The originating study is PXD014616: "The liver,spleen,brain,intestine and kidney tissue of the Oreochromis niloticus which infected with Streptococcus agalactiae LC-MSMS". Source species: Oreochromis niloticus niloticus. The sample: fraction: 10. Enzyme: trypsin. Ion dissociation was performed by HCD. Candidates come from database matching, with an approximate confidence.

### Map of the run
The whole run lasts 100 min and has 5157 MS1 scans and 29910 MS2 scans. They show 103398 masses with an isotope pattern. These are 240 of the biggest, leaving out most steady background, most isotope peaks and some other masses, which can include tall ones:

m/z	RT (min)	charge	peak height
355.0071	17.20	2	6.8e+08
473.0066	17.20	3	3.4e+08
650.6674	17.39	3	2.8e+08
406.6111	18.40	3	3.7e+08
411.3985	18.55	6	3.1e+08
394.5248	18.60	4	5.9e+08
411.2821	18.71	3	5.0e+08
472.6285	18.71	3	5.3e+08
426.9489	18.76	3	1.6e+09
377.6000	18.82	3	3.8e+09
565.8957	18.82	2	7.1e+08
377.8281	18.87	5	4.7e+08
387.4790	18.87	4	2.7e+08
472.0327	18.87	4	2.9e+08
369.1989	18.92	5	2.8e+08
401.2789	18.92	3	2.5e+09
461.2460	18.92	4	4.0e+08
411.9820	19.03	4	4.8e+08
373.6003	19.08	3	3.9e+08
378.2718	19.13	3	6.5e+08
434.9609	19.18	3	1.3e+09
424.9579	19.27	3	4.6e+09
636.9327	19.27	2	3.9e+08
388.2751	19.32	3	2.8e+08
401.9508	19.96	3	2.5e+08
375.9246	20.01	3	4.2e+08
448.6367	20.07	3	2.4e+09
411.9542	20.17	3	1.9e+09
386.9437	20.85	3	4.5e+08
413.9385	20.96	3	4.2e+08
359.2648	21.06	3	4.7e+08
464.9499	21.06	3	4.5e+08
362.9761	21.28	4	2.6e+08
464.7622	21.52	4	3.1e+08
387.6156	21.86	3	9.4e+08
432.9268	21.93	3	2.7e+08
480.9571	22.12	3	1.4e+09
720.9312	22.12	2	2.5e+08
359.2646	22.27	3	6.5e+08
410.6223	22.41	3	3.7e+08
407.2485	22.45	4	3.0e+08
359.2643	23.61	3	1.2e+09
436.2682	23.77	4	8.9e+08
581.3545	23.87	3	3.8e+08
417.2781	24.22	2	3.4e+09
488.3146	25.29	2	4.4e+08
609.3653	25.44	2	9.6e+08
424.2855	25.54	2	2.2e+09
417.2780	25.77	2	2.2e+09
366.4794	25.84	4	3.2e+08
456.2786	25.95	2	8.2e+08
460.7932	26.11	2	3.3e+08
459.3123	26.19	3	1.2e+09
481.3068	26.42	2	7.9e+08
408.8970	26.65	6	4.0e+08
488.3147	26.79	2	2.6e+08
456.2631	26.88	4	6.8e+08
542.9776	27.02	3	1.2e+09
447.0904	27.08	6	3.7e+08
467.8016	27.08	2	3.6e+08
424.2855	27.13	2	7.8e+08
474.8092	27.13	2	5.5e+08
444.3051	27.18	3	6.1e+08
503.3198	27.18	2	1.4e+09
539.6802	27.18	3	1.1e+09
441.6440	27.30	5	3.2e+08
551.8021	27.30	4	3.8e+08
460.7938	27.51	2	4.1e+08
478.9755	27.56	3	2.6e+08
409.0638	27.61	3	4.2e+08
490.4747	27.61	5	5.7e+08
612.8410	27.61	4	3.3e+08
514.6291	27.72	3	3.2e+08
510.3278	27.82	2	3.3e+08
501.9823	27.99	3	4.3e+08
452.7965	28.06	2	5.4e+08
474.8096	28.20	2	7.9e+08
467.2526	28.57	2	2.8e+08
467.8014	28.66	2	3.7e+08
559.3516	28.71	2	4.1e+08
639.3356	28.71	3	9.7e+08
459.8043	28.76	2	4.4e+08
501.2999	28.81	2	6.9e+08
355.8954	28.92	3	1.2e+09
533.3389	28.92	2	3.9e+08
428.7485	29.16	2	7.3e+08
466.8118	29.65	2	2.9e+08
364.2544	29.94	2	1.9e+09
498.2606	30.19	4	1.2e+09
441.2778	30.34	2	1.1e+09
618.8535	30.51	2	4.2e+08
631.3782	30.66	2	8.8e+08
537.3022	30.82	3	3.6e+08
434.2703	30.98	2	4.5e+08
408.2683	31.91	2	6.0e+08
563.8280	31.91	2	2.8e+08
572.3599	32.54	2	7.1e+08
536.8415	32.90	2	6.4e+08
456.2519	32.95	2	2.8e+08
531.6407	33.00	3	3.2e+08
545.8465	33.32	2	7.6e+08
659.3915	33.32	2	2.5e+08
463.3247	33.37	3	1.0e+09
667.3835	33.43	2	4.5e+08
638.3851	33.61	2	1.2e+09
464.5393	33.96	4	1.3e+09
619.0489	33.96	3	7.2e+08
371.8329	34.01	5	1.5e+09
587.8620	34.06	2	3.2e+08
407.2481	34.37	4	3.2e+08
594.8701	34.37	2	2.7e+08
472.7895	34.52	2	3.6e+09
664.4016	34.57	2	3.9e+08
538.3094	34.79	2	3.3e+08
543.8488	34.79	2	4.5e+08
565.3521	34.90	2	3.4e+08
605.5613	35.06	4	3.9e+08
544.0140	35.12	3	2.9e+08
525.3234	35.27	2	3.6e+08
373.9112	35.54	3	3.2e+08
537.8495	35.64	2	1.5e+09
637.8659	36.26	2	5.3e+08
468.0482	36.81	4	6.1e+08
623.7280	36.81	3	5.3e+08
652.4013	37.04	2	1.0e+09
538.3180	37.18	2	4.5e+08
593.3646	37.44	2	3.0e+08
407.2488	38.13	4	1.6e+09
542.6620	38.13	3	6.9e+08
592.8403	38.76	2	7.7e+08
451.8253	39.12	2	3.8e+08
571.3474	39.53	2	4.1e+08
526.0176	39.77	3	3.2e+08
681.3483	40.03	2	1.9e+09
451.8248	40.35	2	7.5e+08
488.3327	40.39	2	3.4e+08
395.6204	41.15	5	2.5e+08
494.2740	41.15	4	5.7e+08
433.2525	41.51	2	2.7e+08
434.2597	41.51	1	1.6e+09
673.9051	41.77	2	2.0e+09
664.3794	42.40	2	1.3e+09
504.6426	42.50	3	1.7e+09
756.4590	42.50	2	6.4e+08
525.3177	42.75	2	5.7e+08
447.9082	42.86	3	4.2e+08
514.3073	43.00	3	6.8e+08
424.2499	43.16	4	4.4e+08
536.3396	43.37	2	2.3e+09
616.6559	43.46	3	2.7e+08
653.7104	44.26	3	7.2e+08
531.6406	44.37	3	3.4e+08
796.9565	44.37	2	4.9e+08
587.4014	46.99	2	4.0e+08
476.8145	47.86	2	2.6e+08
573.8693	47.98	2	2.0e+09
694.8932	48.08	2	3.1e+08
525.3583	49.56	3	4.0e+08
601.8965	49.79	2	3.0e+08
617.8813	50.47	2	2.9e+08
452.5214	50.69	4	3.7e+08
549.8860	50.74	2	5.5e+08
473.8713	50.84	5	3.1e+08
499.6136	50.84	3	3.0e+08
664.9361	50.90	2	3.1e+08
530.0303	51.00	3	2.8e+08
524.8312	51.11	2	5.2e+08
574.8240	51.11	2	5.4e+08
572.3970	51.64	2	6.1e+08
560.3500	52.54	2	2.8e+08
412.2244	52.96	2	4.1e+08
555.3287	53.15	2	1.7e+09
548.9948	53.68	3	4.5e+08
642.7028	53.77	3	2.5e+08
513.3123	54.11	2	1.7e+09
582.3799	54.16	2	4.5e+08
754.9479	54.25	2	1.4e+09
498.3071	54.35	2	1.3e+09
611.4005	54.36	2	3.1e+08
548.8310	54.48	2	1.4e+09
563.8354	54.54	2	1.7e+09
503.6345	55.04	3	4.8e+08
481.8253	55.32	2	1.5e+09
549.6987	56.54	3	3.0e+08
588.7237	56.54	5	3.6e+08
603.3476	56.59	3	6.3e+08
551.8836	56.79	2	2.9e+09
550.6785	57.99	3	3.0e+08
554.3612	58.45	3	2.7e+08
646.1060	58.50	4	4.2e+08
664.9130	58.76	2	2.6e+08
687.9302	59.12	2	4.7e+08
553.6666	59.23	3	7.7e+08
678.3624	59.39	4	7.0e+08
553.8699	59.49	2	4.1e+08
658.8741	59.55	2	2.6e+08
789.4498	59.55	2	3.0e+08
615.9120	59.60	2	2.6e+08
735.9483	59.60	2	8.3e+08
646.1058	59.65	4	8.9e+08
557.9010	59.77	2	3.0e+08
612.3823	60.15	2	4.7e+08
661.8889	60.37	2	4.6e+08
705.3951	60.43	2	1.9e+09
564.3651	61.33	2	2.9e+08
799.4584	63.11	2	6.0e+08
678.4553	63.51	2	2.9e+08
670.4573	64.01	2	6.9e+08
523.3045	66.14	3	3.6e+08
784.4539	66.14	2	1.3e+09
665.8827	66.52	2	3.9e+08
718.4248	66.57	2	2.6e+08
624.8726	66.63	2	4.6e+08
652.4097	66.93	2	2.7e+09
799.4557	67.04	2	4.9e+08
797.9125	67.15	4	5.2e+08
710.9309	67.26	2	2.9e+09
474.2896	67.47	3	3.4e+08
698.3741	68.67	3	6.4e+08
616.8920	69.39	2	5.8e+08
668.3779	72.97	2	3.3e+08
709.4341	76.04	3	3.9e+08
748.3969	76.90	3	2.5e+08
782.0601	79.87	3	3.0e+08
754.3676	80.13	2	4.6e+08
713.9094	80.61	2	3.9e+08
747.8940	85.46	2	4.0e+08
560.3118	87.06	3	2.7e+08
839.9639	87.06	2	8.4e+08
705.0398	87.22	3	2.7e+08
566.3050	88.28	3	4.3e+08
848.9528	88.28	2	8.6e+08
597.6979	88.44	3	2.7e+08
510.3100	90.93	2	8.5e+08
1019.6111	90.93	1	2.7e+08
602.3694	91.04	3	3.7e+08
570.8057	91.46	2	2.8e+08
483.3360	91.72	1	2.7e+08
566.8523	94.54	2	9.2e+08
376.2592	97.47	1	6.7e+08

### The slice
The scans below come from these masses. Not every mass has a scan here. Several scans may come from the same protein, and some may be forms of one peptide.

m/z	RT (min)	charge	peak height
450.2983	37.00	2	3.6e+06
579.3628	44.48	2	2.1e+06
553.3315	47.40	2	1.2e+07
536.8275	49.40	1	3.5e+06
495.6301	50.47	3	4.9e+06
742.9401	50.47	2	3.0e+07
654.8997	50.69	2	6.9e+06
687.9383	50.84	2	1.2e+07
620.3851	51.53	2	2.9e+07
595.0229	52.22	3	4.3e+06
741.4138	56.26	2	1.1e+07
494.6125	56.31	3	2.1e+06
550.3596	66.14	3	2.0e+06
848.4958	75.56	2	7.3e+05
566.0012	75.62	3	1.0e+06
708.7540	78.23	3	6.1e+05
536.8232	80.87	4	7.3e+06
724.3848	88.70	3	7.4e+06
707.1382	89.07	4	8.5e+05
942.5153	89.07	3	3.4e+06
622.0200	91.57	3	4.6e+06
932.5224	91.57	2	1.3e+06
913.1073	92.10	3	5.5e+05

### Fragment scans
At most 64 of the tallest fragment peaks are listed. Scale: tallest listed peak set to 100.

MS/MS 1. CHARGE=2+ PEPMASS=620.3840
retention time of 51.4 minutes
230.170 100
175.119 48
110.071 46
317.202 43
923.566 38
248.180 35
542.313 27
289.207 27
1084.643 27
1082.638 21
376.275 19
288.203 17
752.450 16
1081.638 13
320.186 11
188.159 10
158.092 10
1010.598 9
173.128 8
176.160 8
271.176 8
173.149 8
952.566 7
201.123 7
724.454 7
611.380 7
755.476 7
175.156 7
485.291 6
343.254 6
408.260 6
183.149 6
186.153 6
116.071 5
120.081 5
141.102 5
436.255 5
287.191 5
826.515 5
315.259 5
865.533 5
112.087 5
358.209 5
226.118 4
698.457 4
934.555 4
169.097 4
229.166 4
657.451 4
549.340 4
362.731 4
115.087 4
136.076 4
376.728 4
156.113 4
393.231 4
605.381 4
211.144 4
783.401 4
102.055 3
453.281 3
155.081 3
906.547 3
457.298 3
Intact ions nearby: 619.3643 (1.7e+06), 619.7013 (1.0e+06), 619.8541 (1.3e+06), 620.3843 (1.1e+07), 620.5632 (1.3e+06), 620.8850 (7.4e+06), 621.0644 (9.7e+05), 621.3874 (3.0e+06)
Peaks accounted for: y_1 175.12; y_2 288.20; y_6 698.46; y_7 755.48; y_8 826.52; y_9 923.57; b_1 317.20; b_3 485.29; b_4 542.31; b_6 752.45; b_7 865.53; b_8 952.57; y_1-NH3 158.09; y_2-NH3 271.18; y_3-NH3 358.21; y_9-NH3 906.55; y_9-H2O++ 453.28; b_8-H2O 934.56; a_1 289.21; a_3 457.30; a_6 724.45; parent-H2O++ 611.38; internal-PAG 226.12; internal-PAGPI 436.26; internal-PAGPIL 549.34; immonium R-NH3 112.09; intact tag 230.17
First choice: [TMT6plex]-SPAGPILSIR
Certainty: high, 99%
Source protein: Polyadenylate-binding protein (LOC100691393, A0A669AXH5)

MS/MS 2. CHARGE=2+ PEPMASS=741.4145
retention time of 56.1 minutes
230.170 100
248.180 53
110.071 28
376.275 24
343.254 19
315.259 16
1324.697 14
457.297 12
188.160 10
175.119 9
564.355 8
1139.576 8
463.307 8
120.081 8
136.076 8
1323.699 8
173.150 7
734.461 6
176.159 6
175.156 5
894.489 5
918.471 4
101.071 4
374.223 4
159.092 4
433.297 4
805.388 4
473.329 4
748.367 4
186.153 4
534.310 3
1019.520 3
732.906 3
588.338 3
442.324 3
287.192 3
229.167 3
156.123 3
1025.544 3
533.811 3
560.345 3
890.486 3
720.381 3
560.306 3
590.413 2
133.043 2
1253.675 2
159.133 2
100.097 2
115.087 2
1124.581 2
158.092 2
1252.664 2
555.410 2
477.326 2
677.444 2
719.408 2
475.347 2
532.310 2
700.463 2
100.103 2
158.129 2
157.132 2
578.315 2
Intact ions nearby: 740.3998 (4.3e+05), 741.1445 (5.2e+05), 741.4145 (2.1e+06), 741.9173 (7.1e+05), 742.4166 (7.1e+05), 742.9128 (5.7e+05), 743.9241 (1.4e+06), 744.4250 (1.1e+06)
Peaks accounted for: y_1 376.28; y_2 463.31; y_3 564.36; y_4 677.44; y_5 734.46; y_6 894.49; y_8 1139.58; b_1 343.25; b_2 457.30; b_3 588.34; b_4 748.37; b_5 805.39; b_6 918.47; b_7 1019.52; a_1 315.26; a_3 560.35; parent-NH3++ 732.91; immonium C(cam) 133.04; intact tag 230.17
First choice: [TMT6plex]-INMC[Carbamidomethyl]GLTSK[TMT6plex]
Certainty: high, 99%
Source protein: Aspartate aminotransferase (GOT1, I3IUQ2)

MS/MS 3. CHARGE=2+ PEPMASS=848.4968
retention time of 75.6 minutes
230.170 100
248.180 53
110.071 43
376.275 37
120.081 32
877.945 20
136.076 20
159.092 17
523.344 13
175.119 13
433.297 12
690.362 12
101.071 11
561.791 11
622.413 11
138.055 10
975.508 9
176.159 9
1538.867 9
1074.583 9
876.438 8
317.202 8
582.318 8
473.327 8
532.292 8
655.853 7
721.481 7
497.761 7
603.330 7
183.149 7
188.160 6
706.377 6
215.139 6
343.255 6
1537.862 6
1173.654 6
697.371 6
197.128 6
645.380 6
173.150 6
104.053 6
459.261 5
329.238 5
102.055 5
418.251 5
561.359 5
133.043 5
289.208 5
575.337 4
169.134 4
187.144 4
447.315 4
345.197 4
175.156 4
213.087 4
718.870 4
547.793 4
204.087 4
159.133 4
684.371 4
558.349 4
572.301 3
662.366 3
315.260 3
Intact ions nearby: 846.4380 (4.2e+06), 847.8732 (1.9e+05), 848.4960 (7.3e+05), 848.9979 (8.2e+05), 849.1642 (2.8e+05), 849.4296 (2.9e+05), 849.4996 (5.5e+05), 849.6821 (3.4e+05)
Peaks accounted for: y_1 376.28; y_2 523.34; y_3 622.41; y_4 721.48; b_1 317.20; b_2 418.25; b_3 532.29; b_4 603.33; b_5 690.36; b_6 876.44; b_7 975.51; b_8 1074.58; b_9 1173.65; a_1 289.21; a_4 575.34; a_5 662.37; immonium F 120.08; immonium W 159.09; intact tag 230.17
First choice: [TMT6plex]-STNASWVVVFK[TMT6plex]
Certainty: high, 99%
Source protein: Clathrin coat assembly protein AP180 (snap91b, A0A669C7M5)

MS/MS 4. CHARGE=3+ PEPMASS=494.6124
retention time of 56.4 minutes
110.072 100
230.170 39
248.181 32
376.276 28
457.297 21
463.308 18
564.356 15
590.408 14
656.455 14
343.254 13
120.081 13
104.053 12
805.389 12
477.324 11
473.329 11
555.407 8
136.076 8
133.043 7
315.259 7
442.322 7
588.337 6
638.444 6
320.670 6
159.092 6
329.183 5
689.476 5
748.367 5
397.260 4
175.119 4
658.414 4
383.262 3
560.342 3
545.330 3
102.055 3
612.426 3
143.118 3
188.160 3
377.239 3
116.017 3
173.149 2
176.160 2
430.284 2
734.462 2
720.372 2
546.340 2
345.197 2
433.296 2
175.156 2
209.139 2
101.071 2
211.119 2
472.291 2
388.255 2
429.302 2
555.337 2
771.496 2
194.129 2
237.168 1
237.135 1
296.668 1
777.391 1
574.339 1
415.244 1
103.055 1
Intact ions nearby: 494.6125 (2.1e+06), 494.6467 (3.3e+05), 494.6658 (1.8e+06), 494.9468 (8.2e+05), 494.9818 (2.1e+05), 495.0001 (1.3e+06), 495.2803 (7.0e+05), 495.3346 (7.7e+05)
Same neutral mass as scan 2, in a different charge state and at about the same time. Recurring here: that scan's b_2, b_3, b_4, b_5, y_1, y_2, y_3 and y_5.
Peaks accounted for: y_1 376.28; y_2 463.31; y_3 564.36; y_5 734.46; b_1 343.25; b_2 457.30; b_3 588.34; b_4 748.37; b_5 805.39; y_3-H2O 546.34; a_1 315.26; a_2 429.30; a_3 560.34; a_4 720.37; a_5 777.39; immonium M 104.05; immonium C(cam) 133.04; intact tag 230.17
First choice: [TMT6plex]-INMC[Carbamidomethyl]GLTSK[TMT6plex]
Certainty: high, 99%
Source protein: Aspartate aminotransferase (GOT1, I3IUQ2)

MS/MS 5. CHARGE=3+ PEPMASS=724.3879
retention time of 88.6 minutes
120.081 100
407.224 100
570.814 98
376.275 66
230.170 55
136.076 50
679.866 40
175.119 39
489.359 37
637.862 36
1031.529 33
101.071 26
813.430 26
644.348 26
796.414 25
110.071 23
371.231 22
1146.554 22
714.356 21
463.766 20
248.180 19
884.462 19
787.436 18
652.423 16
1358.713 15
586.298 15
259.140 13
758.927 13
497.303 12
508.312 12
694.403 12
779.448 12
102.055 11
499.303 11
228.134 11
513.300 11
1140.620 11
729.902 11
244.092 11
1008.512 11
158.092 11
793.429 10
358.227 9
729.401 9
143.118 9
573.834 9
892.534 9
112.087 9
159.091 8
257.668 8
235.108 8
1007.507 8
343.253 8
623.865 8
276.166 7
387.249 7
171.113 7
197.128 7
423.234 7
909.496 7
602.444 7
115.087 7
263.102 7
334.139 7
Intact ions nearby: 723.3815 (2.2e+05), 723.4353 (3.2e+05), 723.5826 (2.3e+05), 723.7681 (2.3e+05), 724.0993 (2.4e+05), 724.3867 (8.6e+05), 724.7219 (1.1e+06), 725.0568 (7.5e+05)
Peaks accounted for: y_1 175.12; y_2 276.17; y_3 423.23; y_4 586.30; y_5 714.36; y_7 884.46; y_8 1031.53; y_9 1146.55; b_1 358.23; b_2++ 257.67; b_5++ 407.22; b_6++ 463.77; b_7++ 513.30; b_8 1140.62; b_8++ 570.81; b_9++ 644.35; b_10++ 679.87; b_11++ 729.40; b_12++ 793.43; y_1-NH3 158.09; y_2-NH3 259.14; b_2-NH3 497.30; b_5-NH3 796.41; b_6-NH3 909.50; internal-AV-CO 143.12; internal-AV 171.11; internal-VQ 228.13; internal-DF-CO 235.11; internal-DF 263.10; internal-DFA 334.14; immonium Q 101.07; immonium R-NH3 112.09; immonium F 120.08; immonium Y 136.08; intact tag 230.17; b_11++ 13C 729.90
First choice: [TMT6plex]-QRPSDLVDFAVQYFTR
Certainty: high, 99%
Source protein: cAMP-dependent protein kinase type II-alpha regulatory subunit (PRKAR2A, I3J015)

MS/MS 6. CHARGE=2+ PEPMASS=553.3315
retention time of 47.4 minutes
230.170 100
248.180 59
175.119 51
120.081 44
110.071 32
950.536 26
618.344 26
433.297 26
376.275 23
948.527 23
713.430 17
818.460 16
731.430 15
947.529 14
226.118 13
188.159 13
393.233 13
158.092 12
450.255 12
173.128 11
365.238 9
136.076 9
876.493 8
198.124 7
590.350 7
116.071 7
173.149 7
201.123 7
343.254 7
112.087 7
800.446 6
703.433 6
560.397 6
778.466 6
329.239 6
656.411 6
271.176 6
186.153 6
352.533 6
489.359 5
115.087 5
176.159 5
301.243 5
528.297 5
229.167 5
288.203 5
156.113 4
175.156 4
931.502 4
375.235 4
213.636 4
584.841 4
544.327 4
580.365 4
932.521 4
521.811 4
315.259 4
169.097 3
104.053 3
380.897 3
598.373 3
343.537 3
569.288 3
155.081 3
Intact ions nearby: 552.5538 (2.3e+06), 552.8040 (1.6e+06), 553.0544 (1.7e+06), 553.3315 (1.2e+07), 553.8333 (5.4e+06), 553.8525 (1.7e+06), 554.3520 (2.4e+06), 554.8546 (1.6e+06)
Peaks accounted for: y_1 175.12; y_2 288.20; y_3 375.24; y_6 656.41; y_7 713.43; b_1 393.23; b_2 450.26; b_4 618.34; b_5 731.43; b_6 818.46; y_1-NH3 158.09; y_2-NH3 271.18; b_6-H2O 800.45; a_1 365.24; a_4 590.35; a_5 703.43; parent-H2O++ 544.33; internal-GPA 226.12; immonium R-NH3 112.09; immonium Y 136.08; intact tag 230.17
First choice: [TMT6plex]-YGPALSIR
Certainty: high, 99%
Source protein: Polyadenylate-binding protein (LOC100691393, A0A669AXH5)

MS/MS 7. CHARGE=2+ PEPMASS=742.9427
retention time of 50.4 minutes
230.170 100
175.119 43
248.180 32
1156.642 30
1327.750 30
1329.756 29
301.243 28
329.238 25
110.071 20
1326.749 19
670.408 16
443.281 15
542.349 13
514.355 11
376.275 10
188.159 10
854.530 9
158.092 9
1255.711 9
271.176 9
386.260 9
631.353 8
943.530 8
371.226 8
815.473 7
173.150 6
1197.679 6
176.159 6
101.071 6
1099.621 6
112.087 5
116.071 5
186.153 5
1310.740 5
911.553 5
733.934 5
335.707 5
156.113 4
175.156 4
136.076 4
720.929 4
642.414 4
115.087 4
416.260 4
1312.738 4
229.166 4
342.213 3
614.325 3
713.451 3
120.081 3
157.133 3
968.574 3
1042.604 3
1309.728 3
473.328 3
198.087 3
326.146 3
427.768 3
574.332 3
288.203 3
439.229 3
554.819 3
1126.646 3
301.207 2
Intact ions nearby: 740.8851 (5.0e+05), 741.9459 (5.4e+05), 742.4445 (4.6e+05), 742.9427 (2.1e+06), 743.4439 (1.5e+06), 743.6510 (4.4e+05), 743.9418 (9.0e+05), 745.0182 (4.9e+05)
Peaks accounted for: y_1 175.12; y_2 288.20; y_4 416.26; y_6 574.33; y_7 631.35; y_9 815.47; y_10 943.53; y_11 1042.60; y_12 1099.62; y_13 1156.64; b_1 329.24; b_2 386.26; b_3 443.28; b_4 542.35; b_5 670.41; b_7 854.53; b_8 911.55; b_9 968.57; b_11 1126.65; b_12 1197.68; y_1-NH3 158.09; y_2-NH3 271.18; y_3-NH3 342.21; y_7-NH3 614.33; a_1 301.24; a_4 514.36; a_5 642.41; parent-H2O++ 733.93; immonium Q 101.07; immonium R-NH3 112.09; intact tag 230.17
First choice: [TMT6plex]-VGGVQALGGTGALR
Certainty: high, 99%
Source protein: Aspartate aminotransferase (GOT1, I3IUQ2)

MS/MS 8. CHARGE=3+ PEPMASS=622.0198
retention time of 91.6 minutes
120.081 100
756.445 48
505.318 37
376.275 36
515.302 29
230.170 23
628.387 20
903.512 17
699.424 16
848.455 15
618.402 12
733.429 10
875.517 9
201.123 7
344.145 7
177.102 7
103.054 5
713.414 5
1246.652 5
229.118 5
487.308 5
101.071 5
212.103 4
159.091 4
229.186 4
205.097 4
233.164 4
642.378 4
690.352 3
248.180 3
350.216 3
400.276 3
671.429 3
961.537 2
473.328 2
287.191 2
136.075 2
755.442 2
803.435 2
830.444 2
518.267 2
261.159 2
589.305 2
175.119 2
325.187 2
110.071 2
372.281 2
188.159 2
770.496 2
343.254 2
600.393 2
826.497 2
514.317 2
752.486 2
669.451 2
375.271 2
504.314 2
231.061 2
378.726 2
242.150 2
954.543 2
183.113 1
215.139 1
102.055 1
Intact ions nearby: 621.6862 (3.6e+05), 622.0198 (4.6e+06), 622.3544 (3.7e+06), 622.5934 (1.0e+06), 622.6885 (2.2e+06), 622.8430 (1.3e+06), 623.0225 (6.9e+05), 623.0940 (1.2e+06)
Peaks accounted for: y_1 376.28; y_2 505.32; y_3 618.40; y_4 733.43; y_5 848.46; y_6 961.54; b_1 287.19; b_2 400.28; b_3 515.30; b_4 628.39; b_5 699.42; b_6 756.45; b_7 903.51; b_10 1246.65; y_3-H2O 600.39; y_5-H2O 830.44; a_2 372.28; a_3 487.31; a_5 671.43; a_7 875.52; internal-GF-CO 177.10; internal-LD-CO 201.12; internal-GF 205.10; internal-LD 229.12; internal-DD 231.06; internal-FL-CO 233.16; internal-LAG 242.15; internal-FL 261.16; internal-LDD 344.15; immonium E 102.06; immonium F 120.08; intact tag 230.17
First choice: [TMT6plex]-GLDLAGFLDDLEK[TMT6plex]
Certainty: high, 99%
Source protein: Aspartate aminotransferase (GOT1, I3IUQ2)

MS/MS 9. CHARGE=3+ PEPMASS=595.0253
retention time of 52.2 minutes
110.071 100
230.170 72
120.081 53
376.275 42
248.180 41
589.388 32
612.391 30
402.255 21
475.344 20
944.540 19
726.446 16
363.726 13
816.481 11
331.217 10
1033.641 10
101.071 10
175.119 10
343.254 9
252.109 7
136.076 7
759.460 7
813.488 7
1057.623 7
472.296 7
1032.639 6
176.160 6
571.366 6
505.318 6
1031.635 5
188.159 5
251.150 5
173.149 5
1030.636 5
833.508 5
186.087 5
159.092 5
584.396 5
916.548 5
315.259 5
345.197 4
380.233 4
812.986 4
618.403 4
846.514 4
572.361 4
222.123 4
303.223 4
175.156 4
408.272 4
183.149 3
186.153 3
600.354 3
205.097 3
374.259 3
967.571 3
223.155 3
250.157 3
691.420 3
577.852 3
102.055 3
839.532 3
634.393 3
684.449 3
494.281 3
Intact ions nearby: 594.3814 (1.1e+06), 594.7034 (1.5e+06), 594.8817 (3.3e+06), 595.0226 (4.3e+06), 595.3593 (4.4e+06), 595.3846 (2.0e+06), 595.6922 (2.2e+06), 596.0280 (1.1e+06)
Peaks accounted for: y_1 376.28; y_2 475.34; y_3 589.39; y_4 726.45; y_4++ 363.73; y_5 839.53; b_1 331.22; b_2 402.26; b_4 612.39; b_5 759.46; b_6 816.48; b_7 944.54; b_8 1057.62; y_3-NH3 572.36; a_1 303.22; a_2 374.26; a_4 584.40; a_7 916.55; internal-GQ 186.09; internal-FG 205.10; internal-LH-CO 223.16; internal-LH 251.15; internal-HN 252.11; immonium Q 101.07; immonium H 110.07; immonium F 120.08; intact tag 230.17
First choice: [TMT6plex]-TAPLFGQLHNVK[TMT6plex]
Certainty: high, 99%
Source protein: Mitochondrial amidoxime-reducing component 1 (marc1, I3IVA6)

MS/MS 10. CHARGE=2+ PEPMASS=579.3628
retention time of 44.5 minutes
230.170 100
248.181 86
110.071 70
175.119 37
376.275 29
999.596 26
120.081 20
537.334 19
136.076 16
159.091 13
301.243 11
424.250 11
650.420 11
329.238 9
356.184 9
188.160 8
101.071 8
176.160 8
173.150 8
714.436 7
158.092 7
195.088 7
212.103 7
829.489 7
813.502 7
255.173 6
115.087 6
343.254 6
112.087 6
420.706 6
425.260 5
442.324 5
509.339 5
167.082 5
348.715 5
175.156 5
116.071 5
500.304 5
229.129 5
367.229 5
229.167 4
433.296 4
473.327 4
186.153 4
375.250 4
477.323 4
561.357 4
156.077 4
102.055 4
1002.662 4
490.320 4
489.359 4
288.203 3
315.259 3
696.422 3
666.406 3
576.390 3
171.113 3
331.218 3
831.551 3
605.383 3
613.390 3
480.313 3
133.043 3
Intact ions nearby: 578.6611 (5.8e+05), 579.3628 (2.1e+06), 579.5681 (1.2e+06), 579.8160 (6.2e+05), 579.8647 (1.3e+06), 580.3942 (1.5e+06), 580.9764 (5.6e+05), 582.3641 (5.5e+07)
Peaks accounted for: y_1 175.12; y_8 829.49; b_1 329.24; b_3 500.30; b_4 613.39; b_5 714.44; b_6 813.50; y_1-NH3 158.09; y_2-NH3 229.13; b_5-H2O 696.42; a_1 301.24; immonium R-NH3 112.09; intact tag 230.17
First choice: [TMT6plex]-VGNLTVVAR
Certainty: fairly high, 90%
Source protein: a variant or close relative of Aspartate aminotransferase (GOT1, I3IUQ2)

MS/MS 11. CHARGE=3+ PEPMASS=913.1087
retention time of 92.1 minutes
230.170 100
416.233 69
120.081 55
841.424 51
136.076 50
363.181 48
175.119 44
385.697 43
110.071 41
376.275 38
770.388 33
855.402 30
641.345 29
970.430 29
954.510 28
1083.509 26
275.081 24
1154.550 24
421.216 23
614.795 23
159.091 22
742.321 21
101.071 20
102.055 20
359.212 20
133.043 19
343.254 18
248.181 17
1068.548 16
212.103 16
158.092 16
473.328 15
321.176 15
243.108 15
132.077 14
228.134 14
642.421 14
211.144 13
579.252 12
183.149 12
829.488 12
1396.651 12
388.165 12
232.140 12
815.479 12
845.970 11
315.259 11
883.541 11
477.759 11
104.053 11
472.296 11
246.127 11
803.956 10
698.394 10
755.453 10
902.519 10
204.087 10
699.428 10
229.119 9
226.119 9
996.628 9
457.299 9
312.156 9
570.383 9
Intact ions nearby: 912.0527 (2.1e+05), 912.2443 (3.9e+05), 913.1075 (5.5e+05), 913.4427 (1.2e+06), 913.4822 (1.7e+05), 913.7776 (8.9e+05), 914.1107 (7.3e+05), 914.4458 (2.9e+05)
Peaks accounted for: y_1 175.12; y_2 232.14; y_3 363.18; y_5 579.25; y_6 742.32; y_7 855.40; y_8 970.43; y_9 1083.51; y_10 1154.55; y_12 1396.65; b_2 416.23; b_4 641.35; b_5 770.39; b_6 841.42; b_7 954.51; b_8 1068.55; y_1-NH3 158.09; internal-PQ 226.12; internal-IN 228.13; internal-ID 229.12; internal-NQ 243.11; internal-NC[Carbamidomethyl] 275.08; internal-INC[Carbamidomethyl] 388.17; immonium Q 101.07; immonium E 102.06; immonium M 104.05; immonium C(cam) 133.04; immonium Y 136.08; intact tag 230.17
First choice: [TMT6plex]-ADPQEAINC[Carbamidomethyl]LNQAIDIYTDMGR
Certainty: high, 99%
Source protein: Beta-soluble NSF attachment protein (napba, I3IYU1)

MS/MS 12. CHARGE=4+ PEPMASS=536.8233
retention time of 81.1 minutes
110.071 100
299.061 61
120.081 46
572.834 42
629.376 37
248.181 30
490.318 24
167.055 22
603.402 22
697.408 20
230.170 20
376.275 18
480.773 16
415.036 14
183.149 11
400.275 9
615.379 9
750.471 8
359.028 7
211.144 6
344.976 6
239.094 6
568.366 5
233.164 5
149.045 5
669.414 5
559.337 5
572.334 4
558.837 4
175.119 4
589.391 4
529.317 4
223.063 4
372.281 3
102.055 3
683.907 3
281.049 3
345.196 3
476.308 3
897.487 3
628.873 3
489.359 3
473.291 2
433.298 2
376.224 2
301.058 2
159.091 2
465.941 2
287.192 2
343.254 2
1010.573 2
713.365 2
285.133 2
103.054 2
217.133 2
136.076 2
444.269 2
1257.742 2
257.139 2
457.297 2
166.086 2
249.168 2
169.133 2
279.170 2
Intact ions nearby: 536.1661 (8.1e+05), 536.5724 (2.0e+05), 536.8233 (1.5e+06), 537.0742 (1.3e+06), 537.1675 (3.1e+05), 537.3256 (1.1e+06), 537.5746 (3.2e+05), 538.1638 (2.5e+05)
Peaks accounted for: none
First choice: no peptide assigned

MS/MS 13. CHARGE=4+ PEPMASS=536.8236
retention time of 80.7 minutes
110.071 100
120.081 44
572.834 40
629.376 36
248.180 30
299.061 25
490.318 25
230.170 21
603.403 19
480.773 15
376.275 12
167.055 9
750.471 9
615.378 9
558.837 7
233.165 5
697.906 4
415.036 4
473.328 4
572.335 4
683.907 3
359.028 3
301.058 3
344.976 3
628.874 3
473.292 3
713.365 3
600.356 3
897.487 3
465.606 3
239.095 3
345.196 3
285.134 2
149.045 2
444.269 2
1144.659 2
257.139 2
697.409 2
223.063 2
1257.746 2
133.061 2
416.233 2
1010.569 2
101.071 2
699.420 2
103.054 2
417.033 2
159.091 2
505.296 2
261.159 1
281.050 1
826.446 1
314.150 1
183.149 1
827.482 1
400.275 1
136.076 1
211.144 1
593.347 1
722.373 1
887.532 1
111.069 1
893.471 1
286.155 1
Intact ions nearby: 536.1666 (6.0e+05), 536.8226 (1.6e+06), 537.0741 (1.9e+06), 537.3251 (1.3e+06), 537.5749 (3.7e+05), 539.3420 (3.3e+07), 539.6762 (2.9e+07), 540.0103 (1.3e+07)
Peaks accounted for: none
First choice: no reliable match

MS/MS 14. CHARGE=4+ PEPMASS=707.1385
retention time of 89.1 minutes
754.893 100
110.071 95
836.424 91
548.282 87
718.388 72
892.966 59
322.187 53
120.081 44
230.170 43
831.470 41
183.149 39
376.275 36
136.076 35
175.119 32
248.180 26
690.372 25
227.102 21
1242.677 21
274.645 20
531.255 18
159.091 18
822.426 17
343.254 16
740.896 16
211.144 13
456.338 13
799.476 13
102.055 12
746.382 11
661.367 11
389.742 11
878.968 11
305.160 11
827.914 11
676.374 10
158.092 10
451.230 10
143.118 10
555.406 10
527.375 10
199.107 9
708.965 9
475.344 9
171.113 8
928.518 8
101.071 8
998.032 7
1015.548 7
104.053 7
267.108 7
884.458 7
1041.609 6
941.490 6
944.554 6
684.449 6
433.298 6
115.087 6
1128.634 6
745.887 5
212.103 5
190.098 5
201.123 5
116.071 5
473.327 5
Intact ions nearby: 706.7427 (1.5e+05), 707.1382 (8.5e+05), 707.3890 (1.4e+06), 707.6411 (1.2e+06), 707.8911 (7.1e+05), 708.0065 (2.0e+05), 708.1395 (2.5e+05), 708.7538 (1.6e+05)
Peaks accounted for: y_1 175.12; y_2 322.19; y_3 451.23; y_4 548.28; y_4++ 274.65; y_5 661.37; y_6 718.39; y_7 831.47; y_8 944.55; y_9 1041.61; b_1 343.25; b_2 456.34; b_3 555.41; b_4 684.45; b_5 799.48; b_6 928.52; b_7 1015.55; b_8 1128.63; b_9 1242.68; b_10++ 690.37; b_11++ 754.89; b_12++ 836.42; b_13++ 892.97; b_14++ 941.49; b_15++ 998.03; y_1-NH3 158.09; y_2-NH3 305.16; y_4-NH3 531.26; b_11-H2O++ 745.89; b_11-NH3++ 746.38; b_12-NH3++ 827.91; b_13-NH3++ 884.46; internal-LG-CO 143.12; internal-LG 171.11; internal-LP-CO 183.15; internal-PE-CO 199.11; internal-SL 201.12; internal-LP 211.14; internal-PE 227.10; internal-HE 267.11; immonium E 102.06; immonium H 110.07; immonium F 120.08; immonium Y 136.08; intact tag 230.17
First choice: [TMT6plex]-LIVEDESLNHEYLPILGLPEFR
Certainty: high, 99%
Source protein: Aspartate aminotransferase (GOT1, I3IUQ2)

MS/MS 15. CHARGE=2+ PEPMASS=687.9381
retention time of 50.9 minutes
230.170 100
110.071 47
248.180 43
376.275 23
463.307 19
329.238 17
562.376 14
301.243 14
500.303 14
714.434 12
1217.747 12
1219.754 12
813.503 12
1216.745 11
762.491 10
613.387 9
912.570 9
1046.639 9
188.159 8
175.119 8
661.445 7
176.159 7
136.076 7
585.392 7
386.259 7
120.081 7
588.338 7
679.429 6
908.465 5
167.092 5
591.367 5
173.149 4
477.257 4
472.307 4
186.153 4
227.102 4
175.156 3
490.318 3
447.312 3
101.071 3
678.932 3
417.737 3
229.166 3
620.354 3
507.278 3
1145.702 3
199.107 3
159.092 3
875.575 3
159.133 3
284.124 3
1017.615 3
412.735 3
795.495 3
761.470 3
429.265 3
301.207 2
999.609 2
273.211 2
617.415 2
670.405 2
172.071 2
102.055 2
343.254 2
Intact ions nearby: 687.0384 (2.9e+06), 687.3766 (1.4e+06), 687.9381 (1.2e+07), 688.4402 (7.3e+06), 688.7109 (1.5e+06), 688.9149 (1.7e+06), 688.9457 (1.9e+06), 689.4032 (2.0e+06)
Peaks accounted for: y_1 376.28; y_2 463.31; y_3 562.38; y_4 661.45; y_5 762.49; y_6 875.58; y_8 1046.64; b_1 329.24; b_2 386.26; b_3 500.30; b_4 613.39; b_5 714.43; b_6 813.50; b_7 912.57; b_8 999.61; b_6-H2O 795.50; a_1 301.24; a_3 472.31; a_4 585.39; parent-H2O++ 678.93; parent-NH3++ 679.43; intact tag 230.17
First choice: [TMT6plex]-VGNLTVVSK[TMT6plex]
Certainty: high, 99%
Source protein: Aspartate aminotransferase (GOT1, I3IUQ2)

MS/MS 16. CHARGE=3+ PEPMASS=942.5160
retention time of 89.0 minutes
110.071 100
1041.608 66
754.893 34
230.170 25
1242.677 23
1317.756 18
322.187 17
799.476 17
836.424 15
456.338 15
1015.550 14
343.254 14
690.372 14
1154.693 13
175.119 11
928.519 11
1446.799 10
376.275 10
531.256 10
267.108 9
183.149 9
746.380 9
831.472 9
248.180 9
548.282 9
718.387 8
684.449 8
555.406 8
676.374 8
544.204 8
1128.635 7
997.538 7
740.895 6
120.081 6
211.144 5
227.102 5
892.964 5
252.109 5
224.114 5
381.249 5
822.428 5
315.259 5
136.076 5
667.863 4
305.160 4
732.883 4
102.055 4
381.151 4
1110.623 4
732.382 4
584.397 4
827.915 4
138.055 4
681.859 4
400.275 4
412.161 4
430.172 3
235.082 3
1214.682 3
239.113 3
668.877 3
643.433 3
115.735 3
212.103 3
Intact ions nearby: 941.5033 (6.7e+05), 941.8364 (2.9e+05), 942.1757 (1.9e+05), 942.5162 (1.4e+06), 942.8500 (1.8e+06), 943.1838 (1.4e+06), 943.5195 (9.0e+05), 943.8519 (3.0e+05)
The same neutral mass as scan 14, in a different charge state and at about the same time. The peaks in common include scan 14's b_12++, b_13++, y_1, y_2, y_4, y_6, y_7 and y_9.
Peaks accounted for: y_1 175.12; y_2 322.19; y_4 548.28; y_6 718.39; y_7 831.47; y_9 1041.61; y_10 1154.69; y_11 1317.76; y_12 1446.80; b_1 343.25; b_2 456.34; b_3 555.41; b_4 684.45; b_5 799.48; b_6 928.52; b_7 1015.55; b_8 1128.64; b_9 1242.68; b_10++ 690.37; b_11++ 754.89; b_12++ 836.42; b_13++ 892.96; y_2-NH3 305.16; y_4-NH3 531.26; b_7-H2O 997.54; b_8-H2O 1110.62; b_10-NH3++ 681.86; b_11-NH3++ 746.38; b_12-NH3++ 827.92; a_1 315.26; a_9 1214.68; internal-LP-CO 183.15; internal-LP 211.14; internal-NH-CO 224.11; internal-PE 227.10; internal-HE-CO 239.11; internal-NH 252.11; internal-HE 267.11; internal-NHE 381.15; internal-PILG 381.25; internal-HEY-H2O 412.16; internal-HEY 430.17; immonium E 102.06; immonium H 110.07; immonium F 120.08; immonium Y 136.08; intact tag 230.17
First choice: [TMT6plex]-LIVEDESLNHEYLPILGLPEFR
Certainty: high, 99%
Source protein: Aspartate aminotransferase (GOT1, I3IUQ2)

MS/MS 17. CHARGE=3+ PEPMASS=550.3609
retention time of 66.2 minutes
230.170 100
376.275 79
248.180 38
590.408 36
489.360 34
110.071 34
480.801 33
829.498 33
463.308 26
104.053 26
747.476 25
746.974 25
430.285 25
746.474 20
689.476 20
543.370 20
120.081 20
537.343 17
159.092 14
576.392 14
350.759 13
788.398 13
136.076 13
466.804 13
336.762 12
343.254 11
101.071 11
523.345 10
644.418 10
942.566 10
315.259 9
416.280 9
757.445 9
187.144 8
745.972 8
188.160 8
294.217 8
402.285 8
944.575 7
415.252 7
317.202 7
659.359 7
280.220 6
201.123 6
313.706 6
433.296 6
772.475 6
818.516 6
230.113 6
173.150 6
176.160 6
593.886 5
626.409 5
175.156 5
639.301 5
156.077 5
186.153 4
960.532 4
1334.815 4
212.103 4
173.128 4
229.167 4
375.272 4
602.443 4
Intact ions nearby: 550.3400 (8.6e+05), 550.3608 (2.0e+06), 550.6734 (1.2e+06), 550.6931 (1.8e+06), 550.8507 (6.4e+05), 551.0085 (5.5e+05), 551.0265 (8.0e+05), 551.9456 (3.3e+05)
Peaks accounted for: y_1 376.28; y_2 463.31; y_3 576.39; y_4 689.48; y_5 818.52; b_1++ 294.22; b_2++ 350.76; b_3++ 416.28; b_4++ 480.80; b_5++ 537.34; b_6++ 593.89; immonium M 104.05; intact tag 230.17
First choice: [TMT6plex]-K[TMT6plex]LMELLSK[TMT6plex]
Certainty: high, 99%
Source protein: Cleavage and polyadenylation specificity factor subunit 6 (CPSF6, I3K0U0)
Probable second peptide in the scan: [TMT6plex]-SLITQGMVTIK[TMT6plex], 3+, precursor 550.34. Ions: b_2 430.29; y_2 489.36; b_3 543.37; y_3 590.41; b_4 644.42; b_5 772.48; b_6 829.50; b_7 960.53

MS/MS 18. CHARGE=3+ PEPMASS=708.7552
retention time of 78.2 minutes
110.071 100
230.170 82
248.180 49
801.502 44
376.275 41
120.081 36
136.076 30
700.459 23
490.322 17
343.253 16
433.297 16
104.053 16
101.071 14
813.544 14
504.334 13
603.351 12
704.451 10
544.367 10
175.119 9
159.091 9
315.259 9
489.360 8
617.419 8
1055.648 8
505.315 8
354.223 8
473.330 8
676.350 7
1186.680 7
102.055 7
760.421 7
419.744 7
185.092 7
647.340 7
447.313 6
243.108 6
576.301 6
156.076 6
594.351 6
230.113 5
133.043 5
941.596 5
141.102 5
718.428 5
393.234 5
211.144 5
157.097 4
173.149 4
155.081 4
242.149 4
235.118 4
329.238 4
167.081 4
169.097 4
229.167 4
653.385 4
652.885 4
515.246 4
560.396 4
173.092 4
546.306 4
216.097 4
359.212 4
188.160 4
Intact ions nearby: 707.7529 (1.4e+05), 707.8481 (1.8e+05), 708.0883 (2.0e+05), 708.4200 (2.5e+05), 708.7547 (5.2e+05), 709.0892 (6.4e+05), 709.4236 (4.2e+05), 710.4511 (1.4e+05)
Peaks accounted for: y_1 376.28; y_2 433.30; y_3 504.33; y_4 617.42; y_5 704.45; y_6 801.50; b_1 343.25; b_2 490.32; b_4 700.46; b_5 813.54; b_6 941.60; b_7 1055.65; b_8 1186.68; a_1 315.26; internal-PS-CO 157.10; internal-PS-H2O 167.08; internal-PS 185.09; internal-PL 211.14; internal-HP 235.12; internal-IQ 242.15; internal-QN 243.11; immonium Q 101.07; immonium M 104.05; immonium H 110.07; immonium F 120.08; intact tag 230.17
First choice: [TMT6plex]-LFPLIQNMHPSLAGK[TMT6plex]
Certainty: high, 99%
Source protein: Polyadenylate-binding protein (LOC100691393, A0A669AXH5)

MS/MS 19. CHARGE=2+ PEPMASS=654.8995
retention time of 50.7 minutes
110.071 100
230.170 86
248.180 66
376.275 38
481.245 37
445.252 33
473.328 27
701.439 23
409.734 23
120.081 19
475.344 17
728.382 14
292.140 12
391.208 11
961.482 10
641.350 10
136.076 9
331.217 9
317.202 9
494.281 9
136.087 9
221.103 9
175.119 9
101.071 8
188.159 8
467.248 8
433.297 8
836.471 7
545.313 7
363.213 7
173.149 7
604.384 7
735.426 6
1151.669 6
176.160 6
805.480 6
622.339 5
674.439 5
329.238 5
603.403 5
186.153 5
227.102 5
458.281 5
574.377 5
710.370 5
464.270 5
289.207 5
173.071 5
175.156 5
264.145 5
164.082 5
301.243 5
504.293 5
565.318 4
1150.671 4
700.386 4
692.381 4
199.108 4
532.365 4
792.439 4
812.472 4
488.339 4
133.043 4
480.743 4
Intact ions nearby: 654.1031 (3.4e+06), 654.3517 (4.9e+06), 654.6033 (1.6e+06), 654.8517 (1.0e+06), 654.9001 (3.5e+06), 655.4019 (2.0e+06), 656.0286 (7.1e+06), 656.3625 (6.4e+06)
Peaks accounted for: y_1 376.28; y_2 473.33; y_3 574.38; b_1 317.20; b_2 464.27; b_3 565.32; b_4 622.34; b_5 735.43; b_6 836.47; a_1 289.21; immonium F 120.08; intact tag 230.17
First choice: [TMT6plex]-SFTGLTPK[TMT6plex]
Certainty: high, 99%
Source protein: Aspartate aminotransferase (GOT1, I3IUQ2)

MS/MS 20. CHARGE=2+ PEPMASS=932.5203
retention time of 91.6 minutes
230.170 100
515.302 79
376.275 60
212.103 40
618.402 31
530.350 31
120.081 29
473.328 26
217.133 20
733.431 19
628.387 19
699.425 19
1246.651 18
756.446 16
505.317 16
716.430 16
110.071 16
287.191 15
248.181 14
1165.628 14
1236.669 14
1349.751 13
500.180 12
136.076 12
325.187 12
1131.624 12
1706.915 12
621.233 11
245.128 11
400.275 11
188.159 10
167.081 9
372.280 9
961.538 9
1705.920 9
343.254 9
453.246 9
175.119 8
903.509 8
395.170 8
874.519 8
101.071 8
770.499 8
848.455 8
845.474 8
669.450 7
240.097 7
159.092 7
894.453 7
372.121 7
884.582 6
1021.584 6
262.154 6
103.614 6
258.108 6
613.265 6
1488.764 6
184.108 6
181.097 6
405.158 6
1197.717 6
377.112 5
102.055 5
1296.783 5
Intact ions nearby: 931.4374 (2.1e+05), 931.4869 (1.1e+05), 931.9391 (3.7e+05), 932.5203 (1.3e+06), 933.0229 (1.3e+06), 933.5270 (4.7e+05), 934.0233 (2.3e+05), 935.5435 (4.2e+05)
The same neutral mass as scan 8, in a different charge state and at about the same time. Recurring here: that scan's b_7, b_10, y_1, y_2, y_3, y_4, y_5 and y_6.
Peaks accounted for: y_1 376.28; y_2 505.32; y_3 618.40; y_4 733.43; y_5 848.46; y_6 961.54; y_8 1165.63; y_9 1236.67; y_10 1349.75; b_1 287.19; b_2 400.28; b_3 515.30; b_4 628.39; b_5 699.43; b_6 756.45; b_7 903.51; b_9 1131.62; b_10 1246.65; b_12 1488.76; a_2 372.28; immonium E 102.06; immonium F 120.08; intact tag 230.17
First choice: [TMT6plex]-GLDLAGFLDDLEK[TMT6plex]
Certainty: fairly high, 90%
Source protein: Aspartate aminotransferase (GOT1, I3IUQ2)

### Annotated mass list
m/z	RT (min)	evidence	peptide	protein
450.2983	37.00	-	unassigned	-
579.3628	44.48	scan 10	[TMT6plex]-VGNLTVVAR	a variant or close relative of GOT1
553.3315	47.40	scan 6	[TMT6plex]-YGPALSIR	Polyadenylate-binding protein (A0A669AXH5)
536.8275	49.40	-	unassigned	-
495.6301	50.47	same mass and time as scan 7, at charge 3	[TMT6plex]-VGGVQALGGTGALR	GOT1
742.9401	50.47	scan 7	[TMT6plex]-VGGVQALGGTGALR	GOT1
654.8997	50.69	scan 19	[TMT6plex]-SFTGLTPK[TMT6plex]	GOT1
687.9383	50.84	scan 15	[TMT6plex]-VGNLTVVSK[TMT6plex]	GOT1
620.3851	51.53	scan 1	[TMT6plex]-SPAGPILSIR	Polyadenylate-binding protein (A0A669AXH5)
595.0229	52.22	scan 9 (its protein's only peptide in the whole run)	[TMT6plex]-TAPLFGQLHNVK[TMT6plex]	marc1 (rests on one peptide)
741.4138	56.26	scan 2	[TMT6plex]-INMC[Carbamidomethyl]GLTSK[TMT6plex]	GOT1
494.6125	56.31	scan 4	[TMT6plex]-INMC[Carbamidomethyl]GLTSK[TMT6plex]	GOT1
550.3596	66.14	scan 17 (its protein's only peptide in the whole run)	[TMT6plex]-K[TMT6plex]LMELLSK[TMT6plex]	CPSF6 (rests on one peptide)
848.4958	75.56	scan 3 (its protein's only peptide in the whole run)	[TMT6plex]-STNASWVVVFK[TMT6plex]	snap91b (rests on one peptide)
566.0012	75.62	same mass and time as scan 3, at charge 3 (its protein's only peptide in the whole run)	[TMT6plex]-STNASWVVVFK[TMT6plex]	snap91b (rests on one peptide)
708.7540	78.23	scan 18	[TMT6plex]-LFPLIQNMHPSLAGK[TMT6plex]	Polyadenylate-binding protein (A0A669AXH5)
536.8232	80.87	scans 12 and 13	unassigned	-
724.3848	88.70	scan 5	[TMT6plex]-QRPSDLVDFAVQYFTR	PRKAR2A
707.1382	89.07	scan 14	[TMT6plex]-LIVEDESLNHEYLPILGLPEFR	GOT1
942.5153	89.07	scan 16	[TMT6plex]-LIVEDESLNHEYLPILGLPEFR	GOT1
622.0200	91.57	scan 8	[TMT6plex]-GLDLAGFLDDLEK[TMT6plex]	GOT1
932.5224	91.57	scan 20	[TMT6plex]-GLDLAGFLDDLEK[TMT6plex]	GOT1
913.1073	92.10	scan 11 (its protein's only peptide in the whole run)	[TMT6plex]-ADPQEAINC[Carbamidomethyl]LNQAIDIYTDMGR	napba (rests on one peptide)

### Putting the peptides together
- Scans 1, 6 and 18: 3 peptides of Polyadenylate-binding protein (LOC100691393, A0A669AXH5). These scans cover residues 32-41, 214-221 and 578-592 of its 647 residues.
- Scans 2, 4, 7, 8, 10, 14, 15, 16, 19 and 20: 7 peptides of Aspartate aminotransferase (GOT1, I3IUQ2) or of its close relatives.